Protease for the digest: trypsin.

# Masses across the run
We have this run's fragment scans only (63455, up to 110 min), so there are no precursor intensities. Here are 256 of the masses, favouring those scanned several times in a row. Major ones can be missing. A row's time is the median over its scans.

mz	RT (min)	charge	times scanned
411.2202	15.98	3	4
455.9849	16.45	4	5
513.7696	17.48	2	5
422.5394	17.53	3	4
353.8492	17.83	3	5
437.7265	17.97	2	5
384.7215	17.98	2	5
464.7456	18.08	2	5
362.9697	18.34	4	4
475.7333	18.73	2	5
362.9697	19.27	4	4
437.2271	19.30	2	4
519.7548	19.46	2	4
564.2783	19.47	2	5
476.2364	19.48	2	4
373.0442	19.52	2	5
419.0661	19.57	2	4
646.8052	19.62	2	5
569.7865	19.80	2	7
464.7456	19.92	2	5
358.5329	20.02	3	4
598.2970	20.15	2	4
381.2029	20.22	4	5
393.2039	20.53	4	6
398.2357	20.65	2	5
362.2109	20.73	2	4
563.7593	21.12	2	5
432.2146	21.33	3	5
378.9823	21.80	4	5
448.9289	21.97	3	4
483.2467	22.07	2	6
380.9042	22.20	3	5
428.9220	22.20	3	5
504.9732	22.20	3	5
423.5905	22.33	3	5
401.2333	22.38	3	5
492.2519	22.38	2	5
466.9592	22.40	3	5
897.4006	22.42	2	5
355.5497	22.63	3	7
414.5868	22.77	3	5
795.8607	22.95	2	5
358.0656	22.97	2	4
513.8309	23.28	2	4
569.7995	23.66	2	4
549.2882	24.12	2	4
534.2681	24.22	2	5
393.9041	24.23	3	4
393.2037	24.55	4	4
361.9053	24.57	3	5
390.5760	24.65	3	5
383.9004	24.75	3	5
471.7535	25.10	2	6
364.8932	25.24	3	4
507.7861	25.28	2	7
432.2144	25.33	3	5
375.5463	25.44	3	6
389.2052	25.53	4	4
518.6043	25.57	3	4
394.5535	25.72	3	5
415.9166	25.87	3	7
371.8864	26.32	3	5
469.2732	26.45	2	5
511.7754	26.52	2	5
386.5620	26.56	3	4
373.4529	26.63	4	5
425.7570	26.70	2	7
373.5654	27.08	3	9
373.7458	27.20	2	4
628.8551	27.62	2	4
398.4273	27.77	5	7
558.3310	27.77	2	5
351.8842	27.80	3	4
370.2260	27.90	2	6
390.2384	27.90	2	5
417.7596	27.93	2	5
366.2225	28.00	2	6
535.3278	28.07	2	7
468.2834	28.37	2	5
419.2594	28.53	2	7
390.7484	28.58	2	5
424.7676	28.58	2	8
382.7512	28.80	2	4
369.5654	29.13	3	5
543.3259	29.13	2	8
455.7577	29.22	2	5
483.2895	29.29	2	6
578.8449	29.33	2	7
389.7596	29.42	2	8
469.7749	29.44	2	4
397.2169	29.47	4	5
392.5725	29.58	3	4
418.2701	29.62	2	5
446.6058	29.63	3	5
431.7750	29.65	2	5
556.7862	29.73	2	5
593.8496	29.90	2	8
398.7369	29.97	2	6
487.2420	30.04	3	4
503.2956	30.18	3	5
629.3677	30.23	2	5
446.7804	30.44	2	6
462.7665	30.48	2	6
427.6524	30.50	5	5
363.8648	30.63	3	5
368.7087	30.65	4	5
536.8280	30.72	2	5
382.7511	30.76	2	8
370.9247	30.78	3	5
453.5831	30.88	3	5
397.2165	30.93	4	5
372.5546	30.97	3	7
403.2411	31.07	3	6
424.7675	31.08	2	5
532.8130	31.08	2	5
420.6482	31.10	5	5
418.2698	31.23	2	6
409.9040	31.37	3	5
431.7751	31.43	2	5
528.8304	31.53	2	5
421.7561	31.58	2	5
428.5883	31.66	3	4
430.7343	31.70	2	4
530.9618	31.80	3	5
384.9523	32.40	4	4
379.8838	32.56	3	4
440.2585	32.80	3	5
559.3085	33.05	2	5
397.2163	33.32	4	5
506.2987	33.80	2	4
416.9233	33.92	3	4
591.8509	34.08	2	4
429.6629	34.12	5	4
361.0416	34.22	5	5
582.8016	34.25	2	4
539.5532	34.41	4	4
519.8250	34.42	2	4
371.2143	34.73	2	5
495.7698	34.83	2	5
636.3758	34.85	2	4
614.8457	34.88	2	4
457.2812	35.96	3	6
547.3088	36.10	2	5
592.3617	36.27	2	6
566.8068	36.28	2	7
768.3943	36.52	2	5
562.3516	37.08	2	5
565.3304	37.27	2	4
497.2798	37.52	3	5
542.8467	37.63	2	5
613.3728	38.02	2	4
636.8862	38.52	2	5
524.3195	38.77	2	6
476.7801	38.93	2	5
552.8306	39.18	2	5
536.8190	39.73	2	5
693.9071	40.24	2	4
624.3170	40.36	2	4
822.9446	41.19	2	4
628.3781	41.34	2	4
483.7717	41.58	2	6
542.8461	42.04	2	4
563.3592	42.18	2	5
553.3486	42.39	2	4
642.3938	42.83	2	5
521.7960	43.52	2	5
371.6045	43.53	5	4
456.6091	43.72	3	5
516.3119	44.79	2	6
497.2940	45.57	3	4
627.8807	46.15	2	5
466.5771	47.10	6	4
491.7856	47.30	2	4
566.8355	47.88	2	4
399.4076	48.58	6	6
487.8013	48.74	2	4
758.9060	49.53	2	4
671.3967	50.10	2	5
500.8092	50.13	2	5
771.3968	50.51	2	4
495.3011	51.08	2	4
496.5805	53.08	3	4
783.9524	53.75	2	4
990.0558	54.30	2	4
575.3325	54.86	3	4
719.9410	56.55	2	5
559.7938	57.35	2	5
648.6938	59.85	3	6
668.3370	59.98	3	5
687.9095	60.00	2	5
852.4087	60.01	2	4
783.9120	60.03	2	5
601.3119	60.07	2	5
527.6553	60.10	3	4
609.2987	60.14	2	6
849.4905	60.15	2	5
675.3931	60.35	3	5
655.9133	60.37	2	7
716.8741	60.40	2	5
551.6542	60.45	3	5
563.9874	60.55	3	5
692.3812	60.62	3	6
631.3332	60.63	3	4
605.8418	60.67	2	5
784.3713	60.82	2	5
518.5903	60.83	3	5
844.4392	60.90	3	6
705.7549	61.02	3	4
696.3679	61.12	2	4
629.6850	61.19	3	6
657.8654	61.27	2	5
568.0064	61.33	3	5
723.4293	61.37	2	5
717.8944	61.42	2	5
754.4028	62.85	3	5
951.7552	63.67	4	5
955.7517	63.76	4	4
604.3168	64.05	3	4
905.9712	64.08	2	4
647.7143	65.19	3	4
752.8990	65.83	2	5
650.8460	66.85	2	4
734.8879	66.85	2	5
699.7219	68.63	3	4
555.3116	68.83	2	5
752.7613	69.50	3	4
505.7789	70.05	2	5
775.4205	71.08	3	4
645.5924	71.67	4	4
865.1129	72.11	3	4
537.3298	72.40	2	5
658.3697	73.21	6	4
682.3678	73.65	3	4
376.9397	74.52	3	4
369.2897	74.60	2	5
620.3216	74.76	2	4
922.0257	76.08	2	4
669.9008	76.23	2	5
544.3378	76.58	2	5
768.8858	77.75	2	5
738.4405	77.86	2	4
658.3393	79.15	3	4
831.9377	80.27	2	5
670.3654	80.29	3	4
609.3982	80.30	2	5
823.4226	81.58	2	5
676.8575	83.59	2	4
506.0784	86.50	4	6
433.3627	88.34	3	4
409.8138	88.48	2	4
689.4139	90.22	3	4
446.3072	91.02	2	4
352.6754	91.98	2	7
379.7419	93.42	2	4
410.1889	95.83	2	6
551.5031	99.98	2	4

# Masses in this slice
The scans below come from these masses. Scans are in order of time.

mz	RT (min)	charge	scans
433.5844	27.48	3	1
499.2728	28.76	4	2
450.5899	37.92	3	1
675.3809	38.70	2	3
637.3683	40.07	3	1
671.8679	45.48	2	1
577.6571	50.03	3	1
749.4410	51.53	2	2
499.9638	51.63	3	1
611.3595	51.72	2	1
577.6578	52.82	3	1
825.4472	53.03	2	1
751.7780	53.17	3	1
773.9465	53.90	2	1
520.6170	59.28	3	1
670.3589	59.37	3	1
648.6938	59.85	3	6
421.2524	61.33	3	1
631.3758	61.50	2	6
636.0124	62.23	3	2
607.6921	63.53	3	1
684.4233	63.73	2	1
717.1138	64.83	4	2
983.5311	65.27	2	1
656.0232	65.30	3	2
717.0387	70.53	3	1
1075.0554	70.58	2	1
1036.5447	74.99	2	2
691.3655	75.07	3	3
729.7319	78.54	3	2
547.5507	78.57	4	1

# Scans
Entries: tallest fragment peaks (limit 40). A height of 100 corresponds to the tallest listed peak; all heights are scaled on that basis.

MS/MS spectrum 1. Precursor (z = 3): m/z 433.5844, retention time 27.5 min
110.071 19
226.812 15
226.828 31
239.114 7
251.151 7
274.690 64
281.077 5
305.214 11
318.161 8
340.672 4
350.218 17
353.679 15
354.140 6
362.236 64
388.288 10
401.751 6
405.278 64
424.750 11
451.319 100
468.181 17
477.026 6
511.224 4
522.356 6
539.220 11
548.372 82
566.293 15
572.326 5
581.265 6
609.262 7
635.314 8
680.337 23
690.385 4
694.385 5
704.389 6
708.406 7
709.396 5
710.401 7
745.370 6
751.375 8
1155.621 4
Suggested sequence: VIHTDNAPK(tmtpro), probability 99%
Annotated peaks: 451.32 (y1) | 548.37 (y2) | 274.69 (y2++) | 350.22 (b3) | 566.29 (b5) | 680.34 (b6) | 340.67 (b6++) | 751.38 (b7) | 239.11 (int HT) | 251.15 (int IH) | 354.14 (int HTD) | 468.18 (int HTDN) | 110.07 (imm. H) | 305.21 (intact tag)

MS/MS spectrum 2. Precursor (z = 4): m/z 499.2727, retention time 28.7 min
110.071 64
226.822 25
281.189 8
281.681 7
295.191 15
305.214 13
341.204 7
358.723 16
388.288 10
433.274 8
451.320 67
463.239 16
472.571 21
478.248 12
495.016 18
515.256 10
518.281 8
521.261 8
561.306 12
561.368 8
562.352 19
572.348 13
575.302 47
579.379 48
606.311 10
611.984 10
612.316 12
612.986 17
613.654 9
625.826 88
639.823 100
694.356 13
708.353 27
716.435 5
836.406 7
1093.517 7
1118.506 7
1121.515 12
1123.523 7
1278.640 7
Suggested sequence: (tmtpro)-GARPYEGNEHQK(tmtpro), probability 99%
Annotated peaks: 451.32 (y1) | 579.38 (y2) | 716.44 (y3) | 358.72 (y3++) | 433.27 (b2) | 295.19 (b3++) | 518.28 (b7++) | 575.30 (b8++) | 1278.64 (b9) | 639.82 (b9++) | 708.35 (b10++) | 472.57 (b10+++) | 515.26 (b11+++) | 561.37 (y2-H2O) | 562.35 (y2-NH3) | 281.68 (y2-NH3++) | 694.36 (y9-H2O++) | 572.35 (b3-NH3) | 495.02 (precursor-NH3++++) | 110.07 (imm. H) | 305.21 (intact tag)

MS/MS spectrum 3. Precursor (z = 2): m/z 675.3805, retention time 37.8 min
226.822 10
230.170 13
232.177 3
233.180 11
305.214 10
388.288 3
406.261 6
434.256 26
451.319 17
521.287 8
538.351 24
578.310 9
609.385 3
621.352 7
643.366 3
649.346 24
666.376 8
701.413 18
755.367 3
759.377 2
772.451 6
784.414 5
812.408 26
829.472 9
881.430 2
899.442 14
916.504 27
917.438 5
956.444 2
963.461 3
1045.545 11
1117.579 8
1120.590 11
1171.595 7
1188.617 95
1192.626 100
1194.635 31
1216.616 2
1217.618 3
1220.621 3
Suggested sequence: (tmtpro)-ESGAYSK(tmtpro), probability 99%
Annotated peaks: 451.32 (y1) | 538.35 (y2) | 701.41 (y3) | 772.45 (y4) | 829.47 (y5) | 916.50 (y6) | 434.26 (b1) | 521.29 (b2) | 578.31 (b3) | 649.35 (b4) | 812.41 (b5) | 899.44 (b6) | 881.43 (b6-H2O) | 406.26 (a1) | 621.35 (a4) | 784.41 (a5) | 666.38 (precursor-H2O++) | 305.21 (intact tag)

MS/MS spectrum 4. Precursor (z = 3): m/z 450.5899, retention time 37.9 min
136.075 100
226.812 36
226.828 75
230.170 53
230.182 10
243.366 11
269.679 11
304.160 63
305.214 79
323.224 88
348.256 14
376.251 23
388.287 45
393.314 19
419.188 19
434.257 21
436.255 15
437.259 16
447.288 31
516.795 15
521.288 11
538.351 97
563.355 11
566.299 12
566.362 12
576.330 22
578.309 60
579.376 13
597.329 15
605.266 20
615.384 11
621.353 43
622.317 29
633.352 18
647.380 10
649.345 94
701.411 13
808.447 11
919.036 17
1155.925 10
Same neutral mass as scan 3, at another charge and at about the same time. Shared peaks include scan 3's b1, b2, b3, b4, y2 and y3.
Suggested sequence: (tmtpro)-ESGAYSK(tmtpro), probability 95%
Annotated peaks: 538.35 (y2) | 269.68 (y2++) | 701.41 (y3) | 434.26 (b1) | 521.29 (b2) | 578.31 (b3) | 649.35 (b4) | 621.35 (a4) | 136.08 (imm. Y) | 305.21 (intact tag)

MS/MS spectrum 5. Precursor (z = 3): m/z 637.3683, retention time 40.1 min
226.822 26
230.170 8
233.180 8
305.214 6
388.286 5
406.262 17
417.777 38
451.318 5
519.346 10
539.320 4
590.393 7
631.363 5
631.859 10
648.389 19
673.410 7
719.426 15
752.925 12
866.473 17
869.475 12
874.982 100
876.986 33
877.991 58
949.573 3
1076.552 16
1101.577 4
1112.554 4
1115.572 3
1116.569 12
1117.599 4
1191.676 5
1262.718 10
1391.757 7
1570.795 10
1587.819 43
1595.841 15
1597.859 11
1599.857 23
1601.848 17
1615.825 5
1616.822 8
Suggested sequence: (tmtpro)-TIEANQDQVK(tmtpro)R, probability 99%
Annotated peaks: 417.78 (y4++) | 949.57 (y5) | 539.32 (y6++) | 1191.68 (y7) | 1262.72 (y8) | 631.86 (y8++) | 1391.76 (y9) | 752.93 (y10++) | 406.26 (b1) | 519.35 (b2) | 648.39 (b3) | 719.43 (b4) | 1076.55 (b7) | 590.39 (y2-NH3) | 631.36 (precursor-H2O+++) | 305.21 (intact tag)

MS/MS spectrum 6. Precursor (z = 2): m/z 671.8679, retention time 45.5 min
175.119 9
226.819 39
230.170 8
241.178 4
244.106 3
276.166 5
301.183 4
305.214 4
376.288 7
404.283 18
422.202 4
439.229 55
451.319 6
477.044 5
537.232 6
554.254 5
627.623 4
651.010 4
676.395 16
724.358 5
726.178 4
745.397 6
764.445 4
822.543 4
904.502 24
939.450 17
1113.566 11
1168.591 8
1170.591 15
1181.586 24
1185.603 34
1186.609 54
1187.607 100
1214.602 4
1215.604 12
Suggested sequence: (tmtpro)-VSQGIDYTR, probability 99%
Annotated peaks: 175.12 (y1) | 276.17 (y2) | 439.23 (y3) | 554.25 (y4) | 724.36 (y6) | 939.45 (y8) | 404.28 (b1) | 676.40 (b4) | 904.50 (b6) | 422.20 (y3-NH3) | 537.23 (y4-NH3) | 376.29 (a1) | 305.21 (intact tag)

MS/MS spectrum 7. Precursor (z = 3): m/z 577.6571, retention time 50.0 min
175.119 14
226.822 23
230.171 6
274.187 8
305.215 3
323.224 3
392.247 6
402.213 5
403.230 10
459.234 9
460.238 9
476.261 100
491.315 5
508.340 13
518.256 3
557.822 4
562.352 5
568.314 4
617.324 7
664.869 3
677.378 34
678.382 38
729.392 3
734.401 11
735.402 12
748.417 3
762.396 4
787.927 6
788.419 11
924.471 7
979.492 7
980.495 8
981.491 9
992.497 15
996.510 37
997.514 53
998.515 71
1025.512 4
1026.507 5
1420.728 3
Suggested sequence: (tmtpro)-FK(tmtpro)DDVN(deam)EVR, probability 80%
Annotated peaks: 175.12 (y1) | 274.19 (y2) | 403.23 (y3) | 518.26 (y4) | 617.32 (y5) | 557.82 (b4++) | 664.87 (b6++) | 729.39 (b7++) | 305.22 (intact tag)

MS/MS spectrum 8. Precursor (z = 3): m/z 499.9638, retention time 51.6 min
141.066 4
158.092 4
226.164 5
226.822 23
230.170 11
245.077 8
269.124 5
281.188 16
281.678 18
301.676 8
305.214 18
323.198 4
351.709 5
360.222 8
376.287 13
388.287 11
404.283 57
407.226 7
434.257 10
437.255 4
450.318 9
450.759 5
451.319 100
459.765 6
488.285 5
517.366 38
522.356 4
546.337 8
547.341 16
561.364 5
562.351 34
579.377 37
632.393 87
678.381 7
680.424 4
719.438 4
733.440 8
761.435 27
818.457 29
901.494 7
Suggested sequence: (tmtpro)-VLDEGTQK(tmtpro), probability 99%
Annotated peaks: 451.32 (y1) | 226.16 (y1++) | 579.38 (y2) | 680.42 (y3) | 404.28 (b1) | 517.37 (b2) | 632.39 (b3) | 761.44 (b4) | 818.46 (b5) | 561.36 (y2-H2O) | 562.35 (y2-NH3) | 281.68 (y2-NH3++) | 719.44 (y4-H2O) | 360.22 (y4-H2O++) | 901.49 (b6-H2O) | 376.29 (a1) | 733.44 (a4) | 245.08 (int DE) | 305.21 (intact tag)

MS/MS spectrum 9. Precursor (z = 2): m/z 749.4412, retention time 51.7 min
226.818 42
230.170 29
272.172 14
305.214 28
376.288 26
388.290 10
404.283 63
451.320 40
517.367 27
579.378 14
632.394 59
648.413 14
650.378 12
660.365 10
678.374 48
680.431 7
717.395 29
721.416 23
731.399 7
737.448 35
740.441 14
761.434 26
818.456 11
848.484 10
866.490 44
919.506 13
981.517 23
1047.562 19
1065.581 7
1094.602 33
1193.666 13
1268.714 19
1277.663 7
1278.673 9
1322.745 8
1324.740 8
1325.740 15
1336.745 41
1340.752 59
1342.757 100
Same neutral mass as scan 8, in a different charge state and at about the same time. Recurring here: that scan's b1, b2, b3, b4, b5, y1, y2 and y3.
Suggested sequence: (tmtpro)-VLDEGTQK(tmtpro), probability 99%
Annotated peaks: 451.32 (y1) | 579.38 (y2) | 680.43 (y3) | 737.45 (y4) | 866.49 (y5) | 981.52 (y6) | 1094.60 (y7) | 404.28 (b1) | 517.37 (b2) | 632.39 (b3) | 761.43 (b4) | 818.46 (b5) | 919.51 (b6) | 1047.56 (b7) | 848.48 (y5-H2O) | 376.29 (a1) | 740.44 (precursor-H2O++) | 305.21 (intact tag)

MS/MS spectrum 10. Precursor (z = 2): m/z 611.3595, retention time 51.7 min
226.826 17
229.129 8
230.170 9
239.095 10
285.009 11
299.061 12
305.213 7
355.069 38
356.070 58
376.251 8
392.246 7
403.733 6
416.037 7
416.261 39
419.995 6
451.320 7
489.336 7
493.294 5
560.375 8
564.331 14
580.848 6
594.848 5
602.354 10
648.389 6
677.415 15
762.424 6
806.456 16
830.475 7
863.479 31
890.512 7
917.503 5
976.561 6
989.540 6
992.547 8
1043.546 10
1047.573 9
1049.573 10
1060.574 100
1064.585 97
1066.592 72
Suggested sequence: (tmtpro)-STALEGIAR, probability 99%
Annotated peaks: 416.26 (y4) | 830.48 (y8) | 392.25 (b1) | 493.29 (b2) | 564.33 (b3) | 677.42 (b4) | 806.46 (b5) | 863.48 (b6) | 976.56 (b7) | 229.13 (y2-NH3) | 602.35 (precursor-H2O++) | 305.21 (intact tag)

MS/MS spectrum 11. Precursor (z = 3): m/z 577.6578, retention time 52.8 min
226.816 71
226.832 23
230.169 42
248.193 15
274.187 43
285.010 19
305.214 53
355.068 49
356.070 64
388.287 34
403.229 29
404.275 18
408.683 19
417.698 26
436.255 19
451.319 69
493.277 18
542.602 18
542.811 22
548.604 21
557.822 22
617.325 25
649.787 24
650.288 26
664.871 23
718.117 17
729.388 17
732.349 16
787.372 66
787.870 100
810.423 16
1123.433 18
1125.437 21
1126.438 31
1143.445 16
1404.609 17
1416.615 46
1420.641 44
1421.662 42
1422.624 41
Suggested sequence: (tmtpro)-FK(tmtpro)DDVN(deam)EVR, probability 40%
Annotated peaks: 274.19 (y2) | 403.23 (y3) | 617.33 (y5) | 732.35 (y6) | 557.82 (b4++) | 664.87 (b6++) | 729.39 (b7++) | 305.21 (intact tag)

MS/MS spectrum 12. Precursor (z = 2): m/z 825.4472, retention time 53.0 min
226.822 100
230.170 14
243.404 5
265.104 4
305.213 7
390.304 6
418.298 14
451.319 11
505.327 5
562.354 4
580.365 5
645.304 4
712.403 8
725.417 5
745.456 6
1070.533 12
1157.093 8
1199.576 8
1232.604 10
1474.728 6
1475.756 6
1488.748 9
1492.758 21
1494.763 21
Suggested sequence: (tmtpro)-LSGYTEDEK(tmtpro), probability 99%
Annotated peaks: 451.32 (y1) | 580.37 (y2) | 1232.60 (y8) | 418.30 (b1) | 505.33 (b2) | 562.35 (b3) | 725.42 (b4) | 1070.53 (b7) | 1199.58 (b8) | 390.30 (a1) | 305.21 (intact tag)

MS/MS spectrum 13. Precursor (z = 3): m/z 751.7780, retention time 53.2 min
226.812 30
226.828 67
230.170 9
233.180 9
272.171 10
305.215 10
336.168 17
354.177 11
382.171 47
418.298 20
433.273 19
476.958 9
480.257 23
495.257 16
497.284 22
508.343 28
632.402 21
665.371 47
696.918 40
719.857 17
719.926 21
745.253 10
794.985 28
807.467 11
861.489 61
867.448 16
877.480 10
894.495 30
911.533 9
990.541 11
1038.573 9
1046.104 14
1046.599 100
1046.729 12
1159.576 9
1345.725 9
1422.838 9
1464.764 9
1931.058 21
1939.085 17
Suggested sequence: (tmtpro)-QGEIVK(tmtpro)EPVPAPPQR, probability 90%
Annotated peaks: 497.28 (y4) | 665.37 (y6) | 861.49 (y8) | 990.54 (y9) | 1422.84 (y10) | 433.27 (b1) | 632.40 (b6++) | 696.92 (b7++) | 794.99 (b9++) | 480.26 (y4-NH3) | 305.22 (intact tag)

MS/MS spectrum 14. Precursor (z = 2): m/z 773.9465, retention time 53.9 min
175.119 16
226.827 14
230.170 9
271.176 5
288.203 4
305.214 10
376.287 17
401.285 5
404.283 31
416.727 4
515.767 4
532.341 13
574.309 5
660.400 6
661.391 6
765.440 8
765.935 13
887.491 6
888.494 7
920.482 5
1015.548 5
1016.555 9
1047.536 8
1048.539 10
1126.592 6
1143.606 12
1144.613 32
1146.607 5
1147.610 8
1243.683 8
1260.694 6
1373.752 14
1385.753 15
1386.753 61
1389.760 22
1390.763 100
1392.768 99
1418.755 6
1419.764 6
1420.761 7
Suggested sequence: (tmtpro)-VQQDGSQVLLR, probability 99%
Annotated peaks: 175.12 (y1) | 288.20 (y2) | 401.29 (y3) | 887.49 (y8) | 1015.55 (y9) | 1143.61 (y10) | 404.28 (b1) | 532.34 (b2) | 660.40 (b3) | 1047.54 (b7) | 1146.61 (b8) | 271.18 (y2-NH3) | 1126.59 (y10-NH3) | 376.29 (a1) | 765.44 (precursor-NH3++) | 305.21 (intact tag) | 765.94 (precursor-NH3++ isotope) | 1048.54 (b7 isotope)

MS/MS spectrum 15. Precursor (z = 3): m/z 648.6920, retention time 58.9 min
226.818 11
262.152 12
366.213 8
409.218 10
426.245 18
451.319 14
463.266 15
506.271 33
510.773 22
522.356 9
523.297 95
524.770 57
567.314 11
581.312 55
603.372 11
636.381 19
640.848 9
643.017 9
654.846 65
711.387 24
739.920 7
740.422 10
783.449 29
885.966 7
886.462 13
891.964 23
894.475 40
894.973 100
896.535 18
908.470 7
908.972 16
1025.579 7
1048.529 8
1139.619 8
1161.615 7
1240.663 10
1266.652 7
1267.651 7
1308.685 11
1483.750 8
Suggested sequence: (tmtpro)-RNETNELFIPPGPR, probability 99%
Annotated peaks: 426.25 (y4) | 523.30 (y5) | 262.15 (y5++) | 636.38 (y6) | 783.45 (y7) | 896.54 (y8) | 1025.58 (y9) | 1139.62 (y10) | 1240.66 (y11) | 1483.75 (y13) | 1048.53 (b6) | 524.77 (b6++) | 1161.62 (b7) | 581.31 (b7++) | 1308.69 (b8) | 654.85 (b8++) | 711.39 (b9++) | 409.22 (y4-NH3) | 506.27 (y5-NH3) | 643.02 (precursor-NH3+++)

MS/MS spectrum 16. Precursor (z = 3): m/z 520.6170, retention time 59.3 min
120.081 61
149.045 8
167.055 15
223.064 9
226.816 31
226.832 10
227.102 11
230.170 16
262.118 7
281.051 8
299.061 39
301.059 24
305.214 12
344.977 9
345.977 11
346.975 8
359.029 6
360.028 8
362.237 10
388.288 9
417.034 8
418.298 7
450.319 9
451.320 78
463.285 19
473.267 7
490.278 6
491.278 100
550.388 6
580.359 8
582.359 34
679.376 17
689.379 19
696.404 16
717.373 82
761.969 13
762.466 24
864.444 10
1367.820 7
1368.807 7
Suggested sequence: (tmtpro)-GEPEFNMK(tmtpro), probability 99%
Annotated peaks: 451.32 (y1) | 582.36 (y2) | 696.40 (y3) | 362.24 (b1) | 491.28 (b2) | 717.37 (b4) | 864.44 (b5) | 679.38 (y3-NH3) | 473.27 (b2-H2O) | 463.29 (a2) | 689.38 (a4) | 227.10 (int EP) | 262.12 (int FN) | 120.08 (imm. F) | 305.21 (intact tag)

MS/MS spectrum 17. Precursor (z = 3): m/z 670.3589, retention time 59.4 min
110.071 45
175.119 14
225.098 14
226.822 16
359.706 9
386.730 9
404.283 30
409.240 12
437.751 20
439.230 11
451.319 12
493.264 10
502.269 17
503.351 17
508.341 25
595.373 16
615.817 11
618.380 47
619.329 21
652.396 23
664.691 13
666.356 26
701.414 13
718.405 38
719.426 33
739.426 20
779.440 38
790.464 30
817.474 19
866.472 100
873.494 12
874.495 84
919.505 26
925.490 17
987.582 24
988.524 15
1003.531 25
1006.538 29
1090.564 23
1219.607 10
Suggested sequence: (tmtpro)-VVDTAESHSLNLTYR, probability 99%
Annotated peaks: 175.12 (y1) | 439.23 (y3) | 666.36 (y5) | 779.44 (y6) | 866.47 (y7) | 1003.53 (y8) | 502.27 (y8++) | 1090.56 (y9) | 1219.61 (y10) | 404.28 (b1) | 503.35 (b2) | 618.38 (b3) | 719.43 (b4) | 790.46 (b5) | 919.51 (b6) | 1006.54 (b7) | 615.82 (b9++) | 493.26 (y8-H2O++) | 701.41 (b4-H2O) | 988.52 (b7-H2O) | 225.10 (int SH) | 110.07 (imm. H)
Probable co-eluting peptide: (tmtpro)-QGEVVGIVGESGSGK(tmtpro), 3+, precursor 671.05. Ions: 451.32 (y1) | 508.34 (y2) | 595.37 (y3) | 652.40 (y4) | 718.41 (b4) | 739.43 (y5) | 817.47 (b5) | 874.50 (b6) | 925.49 (y7) | 987.58 (b7)

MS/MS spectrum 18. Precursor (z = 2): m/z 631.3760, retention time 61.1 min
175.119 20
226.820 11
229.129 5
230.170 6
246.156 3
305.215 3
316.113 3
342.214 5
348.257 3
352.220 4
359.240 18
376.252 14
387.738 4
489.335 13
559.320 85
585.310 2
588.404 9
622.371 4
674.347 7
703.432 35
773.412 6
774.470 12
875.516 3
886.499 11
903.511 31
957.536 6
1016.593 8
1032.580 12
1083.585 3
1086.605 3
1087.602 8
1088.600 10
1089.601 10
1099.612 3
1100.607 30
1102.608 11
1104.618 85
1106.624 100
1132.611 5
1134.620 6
Suggested sequence: (tmtpro)-ALVDAELAR, probability 99%
Annotated peaks: 175.12 (y1) | 246.16 (y2) | 359.24 (y3) | 559.32 (y5) | 674.35 (y6) | 773.41 (y7) | 886.50 (y8) | 376.25 (b1) | 489.34 (b2) | 588.40 (b3) | 703.43 (b4) | 774.47 (b5) | 903.51 (b6) | 1016.59 (b7) | 229.13 (y2-NH3) | 342.21 (y3-NH3) | 348.26 (a1) | 875.52 (a6) | 622.37 (precursor-H2O++) | 316.11 (int DAE) | 305.22 (intact tag)

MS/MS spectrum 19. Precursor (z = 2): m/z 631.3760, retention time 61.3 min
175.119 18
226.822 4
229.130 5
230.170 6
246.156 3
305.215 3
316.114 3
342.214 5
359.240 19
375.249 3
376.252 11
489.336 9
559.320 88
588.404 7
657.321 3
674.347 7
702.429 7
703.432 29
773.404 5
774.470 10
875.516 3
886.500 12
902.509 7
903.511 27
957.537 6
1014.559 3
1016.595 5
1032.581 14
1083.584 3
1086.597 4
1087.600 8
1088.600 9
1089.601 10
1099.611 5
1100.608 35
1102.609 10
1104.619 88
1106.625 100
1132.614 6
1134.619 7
The same precursor as scan 18 and at about the same time. The peaks in common include scan 18's b6, b7, y1, y2, y3, y5, y6 and y8.
Suggested sequence: (tmtpro)-ALVDAELAR, probability 99%
Annotated peaks: 175.12 (y1) | 246.16 (y2) | 359.24 (y3) | 559.32 (y5) | 674.35 (y6) | 886.50 (y8) | 376.25 (b1) | 489.34 (b2) | 588.40 (b3) | 703.43 (b4) | 774.47 (b5) | 903.51 (b6) | 1016.60 (b7) | 229.13 (y2-NH3) | 342.21 (y3-NH3) | 657.32 (y6-NH3) | 875.52 (a6) | 316.11 (int DAE) | 305.22 (intact tag)

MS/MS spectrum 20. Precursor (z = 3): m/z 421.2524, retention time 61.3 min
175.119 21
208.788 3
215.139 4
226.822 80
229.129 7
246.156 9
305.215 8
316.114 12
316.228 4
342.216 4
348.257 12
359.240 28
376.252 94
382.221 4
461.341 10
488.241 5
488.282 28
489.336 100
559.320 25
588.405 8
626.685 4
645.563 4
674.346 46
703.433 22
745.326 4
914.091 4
The same neutral mass as scan 18, in a different charge state and at about the same time. The peaks in common include that scan's b2, b3, b4, y1, y2, y3, y5 and y6.
Suggested sequence: (tmtpro)-ALVDAELAR, probability 99%
Annotated peaks: 175.12 (y1) | 246.16 (y2) | 359.24 (y3) | 488.28 (y4) | 559.32 (y5) | 674.35 (y6) | 376.25 (b1) | 489.34 (b2) | 588.41 (b3) | 703.43 (b4) | 229.13 (y2-NH3) | 342.22 (y3-NH3) | 348.26 (a1) | 461.34 (a2) | 316.11 (int DAE) | 305.22 (intact tag)

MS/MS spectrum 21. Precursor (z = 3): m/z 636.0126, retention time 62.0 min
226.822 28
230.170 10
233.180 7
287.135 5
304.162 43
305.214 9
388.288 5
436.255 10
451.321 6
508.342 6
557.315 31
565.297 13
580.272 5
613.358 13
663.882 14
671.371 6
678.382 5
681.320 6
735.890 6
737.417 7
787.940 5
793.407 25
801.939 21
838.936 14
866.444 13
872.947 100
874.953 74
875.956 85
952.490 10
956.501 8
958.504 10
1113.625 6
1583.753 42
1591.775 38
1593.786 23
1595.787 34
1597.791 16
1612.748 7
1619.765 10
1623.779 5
Suggested sequence: (tmtpro)-MELDK(tmtpro)TFEER, probability 99%
Annotated peaks: 304.16 (y2) | 580.27 (y4) | 681.32 (y5) | 1113.63 (y6) | 557.32 (y6++) | 671.37 (y8++) | 735.89 (y9++) | 436.26 (b1) | 565.30 (b2) | 678.38 (b3) | 793.41 (b4) | 613.36 (b5++) | 663.88 (b6++) | 737.42 (b7++) | 801.94 (b8++) | 287.14 (y2-NH3) | 305.21 (intact tag)

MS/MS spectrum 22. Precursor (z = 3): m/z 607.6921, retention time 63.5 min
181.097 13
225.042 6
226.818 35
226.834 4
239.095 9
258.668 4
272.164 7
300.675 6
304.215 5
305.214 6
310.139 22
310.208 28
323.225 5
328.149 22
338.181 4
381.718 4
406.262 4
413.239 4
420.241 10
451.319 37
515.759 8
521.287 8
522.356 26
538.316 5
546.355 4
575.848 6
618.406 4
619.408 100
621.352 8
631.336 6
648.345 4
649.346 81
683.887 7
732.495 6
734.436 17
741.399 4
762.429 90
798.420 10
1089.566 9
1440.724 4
Suggested sequence: (tmtpro)-DTQIPTELPAK(tmtpro), probability 99%
Annotated peaks: 451.32 (y1) | 522.36 (y2) | 619.41 (y3) | 310.21 (y3++) | 732.50 (y4) | 420.24 (b1) | 521.29 (b2) | 649.35 (b3) | 762.43 (b4) | 1089.57 (b7) | 631.34 (b3-H2O) | 621.35 (a3) | 734.44 (a4) | 310.14 (int PTE-H2O) | 328.15 (int PTE) | 305.21 (intact tag)

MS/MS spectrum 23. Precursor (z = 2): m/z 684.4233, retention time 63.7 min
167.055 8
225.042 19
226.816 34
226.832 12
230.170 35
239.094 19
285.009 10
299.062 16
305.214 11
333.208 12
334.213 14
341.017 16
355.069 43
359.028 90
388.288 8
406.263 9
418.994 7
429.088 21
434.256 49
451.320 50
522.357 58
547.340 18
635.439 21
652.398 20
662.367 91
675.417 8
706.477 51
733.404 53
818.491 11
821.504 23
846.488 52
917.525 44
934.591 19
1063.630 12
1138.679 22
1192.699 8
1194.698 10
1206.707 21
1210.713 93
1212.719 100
Suggested sequence: (tmtpro)-ELDALAK(tmtpro), probability 99%
Annotated peaks: 451.32 (y1) | 522.36 (y2) | 635.44 (y3) | 706.48 (y4) | 821.50 (y5) | 934.59 (y6) | 434.26 (b1) | 547.34 (b2) | 662.37 (b3) | 733.40 (b4) | 846.49 (b5) | 917.53 (b6) | 406.26 (a1) | 818.49 (a5) | 675.42 (precursor-H2O++) | 305.21 (intact tag)

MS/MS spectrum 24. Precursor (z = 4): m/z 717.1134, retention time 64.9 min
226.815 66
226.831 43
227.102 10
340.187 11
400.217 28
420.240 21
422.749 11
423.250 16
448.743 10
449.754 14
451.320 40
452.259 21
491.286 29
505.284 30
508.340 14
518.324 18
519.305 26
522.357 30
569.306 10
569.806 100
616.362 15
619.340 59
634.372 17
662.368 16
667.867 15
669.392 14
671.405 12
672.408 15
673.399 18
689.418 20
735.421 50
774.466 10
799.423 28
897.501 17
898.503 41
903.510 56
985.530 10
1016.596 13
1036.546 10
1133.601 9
Suggested sequence: (tmtpro)-LTDTPAIVSTDADEM(ox)STQM(ox)AK(tmtpro), probability 90%
Annotated peaks: 451.32 (y1) | 522.36 (y2) | 669.39 (y3) | 898.50 (y5) | 449.75 (y5++) | 985.53 (y6) | 634.37 (b3) | 735.42 (b4) | 903.51 (b6) | 1016.60 (b7) | 616.36 (b3-H2O)

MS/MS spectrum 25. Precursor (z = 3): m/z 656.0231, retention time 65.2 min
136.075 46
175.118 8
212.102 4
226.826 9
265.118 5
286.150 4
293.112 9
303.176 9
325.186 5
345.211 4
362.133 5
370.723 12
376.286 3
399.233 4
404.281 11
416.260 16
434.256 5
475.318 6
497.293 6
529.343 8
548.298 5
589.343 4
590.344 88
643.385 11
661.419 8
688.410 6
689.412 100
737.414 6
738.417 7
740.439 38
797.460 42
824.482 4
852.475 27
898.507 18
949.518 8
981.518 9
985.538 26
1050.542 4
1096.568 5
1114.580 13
Suggested sequence: (tmtpro)-VADVYESTGPNIIQR, probability 99%
Annotated peaks: 175.12 (y1) | 303.18 (y2) | 416.26 (y3) | 529.34 (y4) | 643.39 (y5) | 740.44 (y6) | 370.72 (y6++) | 797.46 (y7) | 399.23 (y7++) | 898.51 (y8) | 985.54 (y9) | 1114.58 (y10) | 404.28 (b1) | 475.32 (b2) | 590.34 (b3) | 689.41 (b4) | 852.48 (b5) | 981.52 (b6) | 286.15 (y2-NH3) | 1096.57 (y10-H2O) | 1050.54 (b7-H2O) | 376.29 (a1) | 661.42 (a4) | 824.48 (a5) | 212.10 (int PN) | 265.12 (int YE-CO) | 293.11 (int YE) | 325.19 (int PNI) | 136.08 (imm. Y)

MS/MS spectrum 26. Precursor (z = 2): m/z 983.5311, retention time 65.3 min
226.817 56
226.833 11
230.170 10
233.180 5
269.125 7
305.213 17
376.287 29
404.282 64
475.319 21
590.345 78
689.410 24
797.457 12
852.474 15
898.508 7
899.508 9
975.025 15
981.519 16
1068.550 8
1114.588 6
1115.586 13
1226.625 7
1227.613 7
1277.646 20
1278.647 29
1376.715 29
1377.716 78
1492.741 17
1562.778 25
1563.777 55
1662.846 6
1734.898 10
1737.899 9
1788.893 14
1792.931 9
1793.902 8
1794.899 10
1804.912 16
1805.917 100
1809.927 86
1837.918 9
The same neutral mass as scan 25, at another charge and at about the same time. Recurring here: scan 25's b2, b3, b4, b5, b6, y7, y8 and y10.
Suggested sequence: (tmtpro)-VADVYESTGPNIIQR, probability 99%
Annotated peaks: 797.46 (y7) | 898.51 (y8) | 1114.59 (y10) | 1277.65 (y11) | 1376.72 (y12) | 1562.78 (y14) | 404.28 (b1) | 475.32 (b2) | 590.35 (b3) | 689.41 (b4) | 852.47 (b5) | 981.52 (b6) | 1068.55 (b7) | 1226.63 (b9) | 376.29 (a1) | 975.03 (precursor-NH3++) | 269.13 (int GPN) | 305.21 (intact tag) | 1278.65 (y11 isotope)

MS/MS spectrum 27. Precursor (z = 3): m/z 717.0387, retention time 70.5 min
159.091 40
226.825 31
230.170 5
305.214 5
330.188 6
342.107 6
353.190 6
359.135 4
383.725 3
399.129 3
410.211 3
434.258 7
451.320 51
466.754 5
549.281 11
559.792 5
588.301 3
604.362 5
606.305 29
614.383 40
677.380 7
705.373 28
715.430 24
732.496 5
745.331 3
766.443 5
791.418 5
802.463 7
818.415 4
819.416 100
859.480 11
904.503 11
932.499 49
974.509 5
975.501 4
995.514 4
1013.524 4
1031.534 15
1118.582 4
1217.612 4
Suggested sequence: (tmtpro)-EDGVNIWGDGSTYK(tmtpro), probability 99%
Annotated peaks: 451.32 (y1) | 614.38 (y2) | 715.43 (y3) | 802.46 (y4) | 859.48 (y5) | 974.51 (y6) | 1031.53 (y7) | 1217.61 (y8) | 434.26 (b1) | 549.28 (b2) | 606.31 (b3) | 705.37 (b4) | 819.42 (b5) | 932.50 (b6) | 1118.58 (b7) | 1013.52 (y7-H2O) | 677.38 (a4) | 791.42 (a5) | 904.50 (a6) | 359.14 (int WGD) | 159.09 (imm. W) | 305.21 (intact tag)

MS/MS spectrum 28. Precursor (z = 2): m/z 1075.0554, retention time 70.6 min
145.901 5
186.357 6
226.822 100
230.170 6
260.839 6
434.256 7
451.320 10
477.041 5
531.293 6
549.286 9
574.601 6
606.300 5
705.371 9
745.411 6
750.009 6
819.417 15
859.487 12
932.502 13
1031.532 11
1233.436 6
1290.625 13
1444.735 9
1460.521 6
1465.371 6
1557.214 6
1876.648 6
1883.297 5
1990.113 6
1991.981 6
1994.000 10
Same neutral mass as scan 27, in a different charge state and at about the same time. Shared peaks include scan 27's b2, b3, b4, b5, b6, y1, y5 and y7.
Suggested sequence: (tmtpro)-EDGVNIWGDGSTYK(tmtpro), probability 99%
Annotated peaks: 451.32 (y1) | 859.49 (y5) | 1031.53 (y7) | 1444.74 (y10) | 434.26 (b1) | 549.29 (b2) | 606.30 (b3) | 705.37 (b4) | 819.42 (b5) | 932.50 (b6) | 1290.63 (b9)

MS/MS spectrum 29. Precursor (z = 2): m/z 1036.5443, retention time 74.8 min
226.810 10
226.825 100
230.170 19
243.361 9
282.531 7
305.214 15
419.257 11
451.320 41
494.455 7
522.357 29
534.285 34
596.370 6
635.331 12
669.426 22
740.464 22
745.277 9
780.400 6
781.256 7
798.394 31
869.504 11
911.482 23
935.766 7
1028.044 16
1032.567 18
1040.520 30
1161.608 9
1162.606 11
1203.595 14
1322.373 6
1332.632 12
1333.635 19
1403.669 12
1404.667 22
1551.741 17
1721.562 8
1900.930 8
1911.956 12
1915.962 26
Suggested sequence: (tmtpro)-NDTYLEYEAFAK(tmtpro), probability 99%
Annotated peaks: 451.32 (y1) | 522.36 (y2) | 669.43 (y3) | 740.46 (y4) | 869.50 (y5) | 1032.57 (y6) | 1161.61 (y7) | 419.26 (b1) | 534.29 (b2) | 635.33 (b3) | 798.39 (b4) | 911.48 (b5) | 1040.52 (b6) | 1203.60 (b7) | 1332.63 (b8) | 1403.67 (b9) | 1028.04 (precursor-NH3++) | 305.21 (intact tag) | 1162.61 (y7 isotope) | 1333.64 (b8 isotope)

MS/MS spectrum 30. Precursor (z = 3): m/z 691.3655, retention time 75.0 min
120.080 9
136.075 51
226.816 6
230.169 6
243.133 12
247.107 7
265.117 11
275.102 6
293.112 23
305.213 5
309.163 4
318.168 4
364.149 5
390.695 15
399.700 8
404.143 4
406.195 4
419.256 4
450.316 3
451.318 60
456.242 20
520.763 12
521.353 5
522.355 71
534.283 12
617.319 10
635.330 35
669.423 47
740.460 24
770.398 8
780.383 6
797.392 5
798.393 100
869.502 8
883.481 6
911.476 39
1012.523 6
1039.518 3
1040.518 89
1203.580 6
Same neutral mass as scan 29, at another charge and at about the same time. Shared peaks include that scan's b5, b6, b7, y1, y2, y3, y4 and y5.
Suggested sequence: (tmtpro)-NDTYLEYEAFAK(tmtpro), probability 99%
Annotated peaks: 451.32 (y1) | 522.36 (y2) | 669.42 (y3) | 740.46 (y4) | 869.50 (y5) | 419.26 (b1) | 534.28 (b2) | 635.33 (b3) | 798.39 (b4) | 911.48 (b5) | 1040.52 (b6) | 1203.58 (b7) | 617.32 (b3-H2O) | 780.38 (b4-H2O) | 770.40 (a4) | 883.48 (a5) | 1012.52 (a6) | 243.13 (int LE) | 247.11 (int TY-H2O) | 265.12 (int TY) | 275.10 (int EY-H2O) | 293.11 (int EY) | 364.15 (int YEA) | 406.20 (int YLE) | 120.08 (imm. F) | 136.08 (imm. Y) | 305.21 (intact tag)

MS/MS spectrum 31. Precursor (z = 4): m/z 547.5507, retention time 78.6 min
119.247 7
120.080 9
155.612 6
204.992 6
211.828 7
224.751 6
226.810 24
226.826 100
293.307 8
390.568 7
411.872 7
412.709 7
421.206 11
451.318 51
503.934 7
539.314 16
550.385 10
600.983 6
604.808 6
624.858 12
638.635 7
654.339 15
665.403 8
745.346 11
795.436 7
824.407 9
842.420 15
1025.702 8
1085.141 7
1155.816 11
Suggested sequence: (tmtpro)-YADTSPPPEIFDVK(tmtpro), probability 99%
Annotated peaks: 451.32 (y1) | 550.39 (y2) | 624.86 (y8++) | 539.31 (b2) | 654.34 (b3) | 842.42 (b5) | 824.41 (b5-H2O) | 421.21 (int PPPE) | 120.08 (imm. F)

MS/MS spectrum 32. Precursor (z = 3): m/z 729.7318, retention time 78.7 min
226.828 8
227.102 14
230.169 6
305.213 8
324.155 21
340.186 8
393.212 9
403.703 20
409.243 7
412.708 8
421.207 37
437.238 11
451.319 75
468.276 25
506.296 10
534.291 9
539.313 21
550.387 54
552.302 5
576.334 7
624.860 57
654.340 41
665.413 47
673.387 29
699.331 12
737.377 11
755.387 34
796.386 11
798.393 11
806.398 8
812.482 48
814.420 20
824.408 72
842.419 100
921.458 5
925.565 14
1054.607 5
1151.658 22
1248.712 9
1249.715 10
Same neutral mass as scan 31, in a different charge state and at about the same time. Shared peaks include scan 31's b2, b3, b5, y1, y2 and y8++.
Suggested sequence: (tmtpro)-YADTSPPPEIFDVK(tmtpro), probability 99%
Annotated peaks: 451.32 (y1) | 550.39 (y2) | 665.41 (y3) | 812.48 (y4) | 925.57 (y5) | 1054.61 (y6) | 1151.66 (y7) | 576.33 (y7++) | 1248.71 (y8) | 624.86 (y8++) | 673.39 (y9++) | 468.28 (b1) | 539.31 (b2) | 654.34 (b3) | 755.39 (b4) | 842.42 (b5) | 737.38 (b4-H2O) | 824.41 (b5-H2O) | 921.46 (b6-H2O) | 814.42 (a5) | 227.10 (int PE) | 324.16 (int PPE) | 340.19 (int PEI) | 421.21 (int PPPE) | 437.24 (int PPEI) | 534.29 (int PPPEI) | 699.33 (int PPEIFD) | 305.21 (intact tag) | 1249.72 (y8 isotope)

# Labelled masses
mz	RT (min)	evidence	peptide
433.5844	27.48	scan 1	VIHTDNAPK(tmtpro)
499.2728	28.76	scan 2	(tmtpro)-GARPYEGNEHQK(tmtpro)
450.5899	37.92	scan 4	(tmtpro)-ESGAYSK(tmtpro)
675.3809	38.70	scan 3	(tmtpro)-ESGAYSK(tmtpro)
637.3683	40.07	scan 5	(tmtpro)-TIEANQDQVK(tmtpro)R
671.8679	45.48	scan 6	(tmtpro)-VSQGIDYTR
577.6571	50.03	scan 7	(tmtpro)-FK(tmtpro)DDVN(deam)EVR (uncertain)
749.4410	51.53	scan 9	(tmtpro)-VLDEGTQK(tmtpro)
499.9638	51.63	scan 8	(tmtpro)-VLDEGTQK(tmtpro)
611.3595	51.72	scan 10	(tmtpro)-STALEGIAR
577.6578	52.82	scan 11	(tmtpro)-FK(tmtpro)DDVN(deam)EVR (only a guess)
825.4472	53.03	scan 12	(tmtpro)-LSGYTEDEK(tmtpro)
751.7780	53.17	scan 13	(tmtpro)-QGEIVK(tmtpro)EPVPAPPQR
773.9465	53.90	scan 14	(tmtpro)-VQQDGSQVLLR
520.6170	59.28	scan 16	(tmtpro)-GEPEFNMK(tmtpro)
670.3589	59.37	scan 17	(tmtpro)-VVDTAESHSLNLTYR
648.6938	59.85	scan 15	(tmtpro)-RNETNELFIPPGPR
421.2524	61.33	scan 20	(tmtpro)-ALVDAELAR
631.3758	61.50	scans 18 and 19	(tmtpro)-ALVDAELAR
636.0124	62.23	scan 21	(tmtpro)-MELDK(tmtpro)TFEER
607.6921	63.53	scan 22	(tmtpro)-DTQIPTELPAK(tmtpro)
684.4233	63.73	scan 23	(tmtpro)-ELDALAK(tmtpro)
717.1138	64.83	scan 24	(tmtpro)-LTDTPAIVSTDADEM(ox)STQM(ox)AK(tmtpro)
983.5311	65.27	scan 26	(tmtpro)-VADVYESTGPNIIQR
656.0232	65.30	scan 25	(tmtpro)-VADVYESTGPNIIQR
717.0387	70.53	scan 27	(tmtpro)-EDGVNIWGDGSTYK(tmtpro)
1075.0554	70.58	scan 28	(tmtpro)-EDGVNIWGDGSTYK(tmtpro)
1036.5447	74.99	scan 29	(tmtpro)-NDTYLEYEAFAK(tmtpro)
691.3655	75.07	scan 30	(tmtpro)-NDTYLEYEAFAK(tmtpro)
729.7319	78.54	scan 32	(tmtpro)-YADTSPPPEIFDVK(tmtpro)
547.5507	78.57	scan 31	(tmtpro)-YADTSPPPEIFDVK(tmtpro)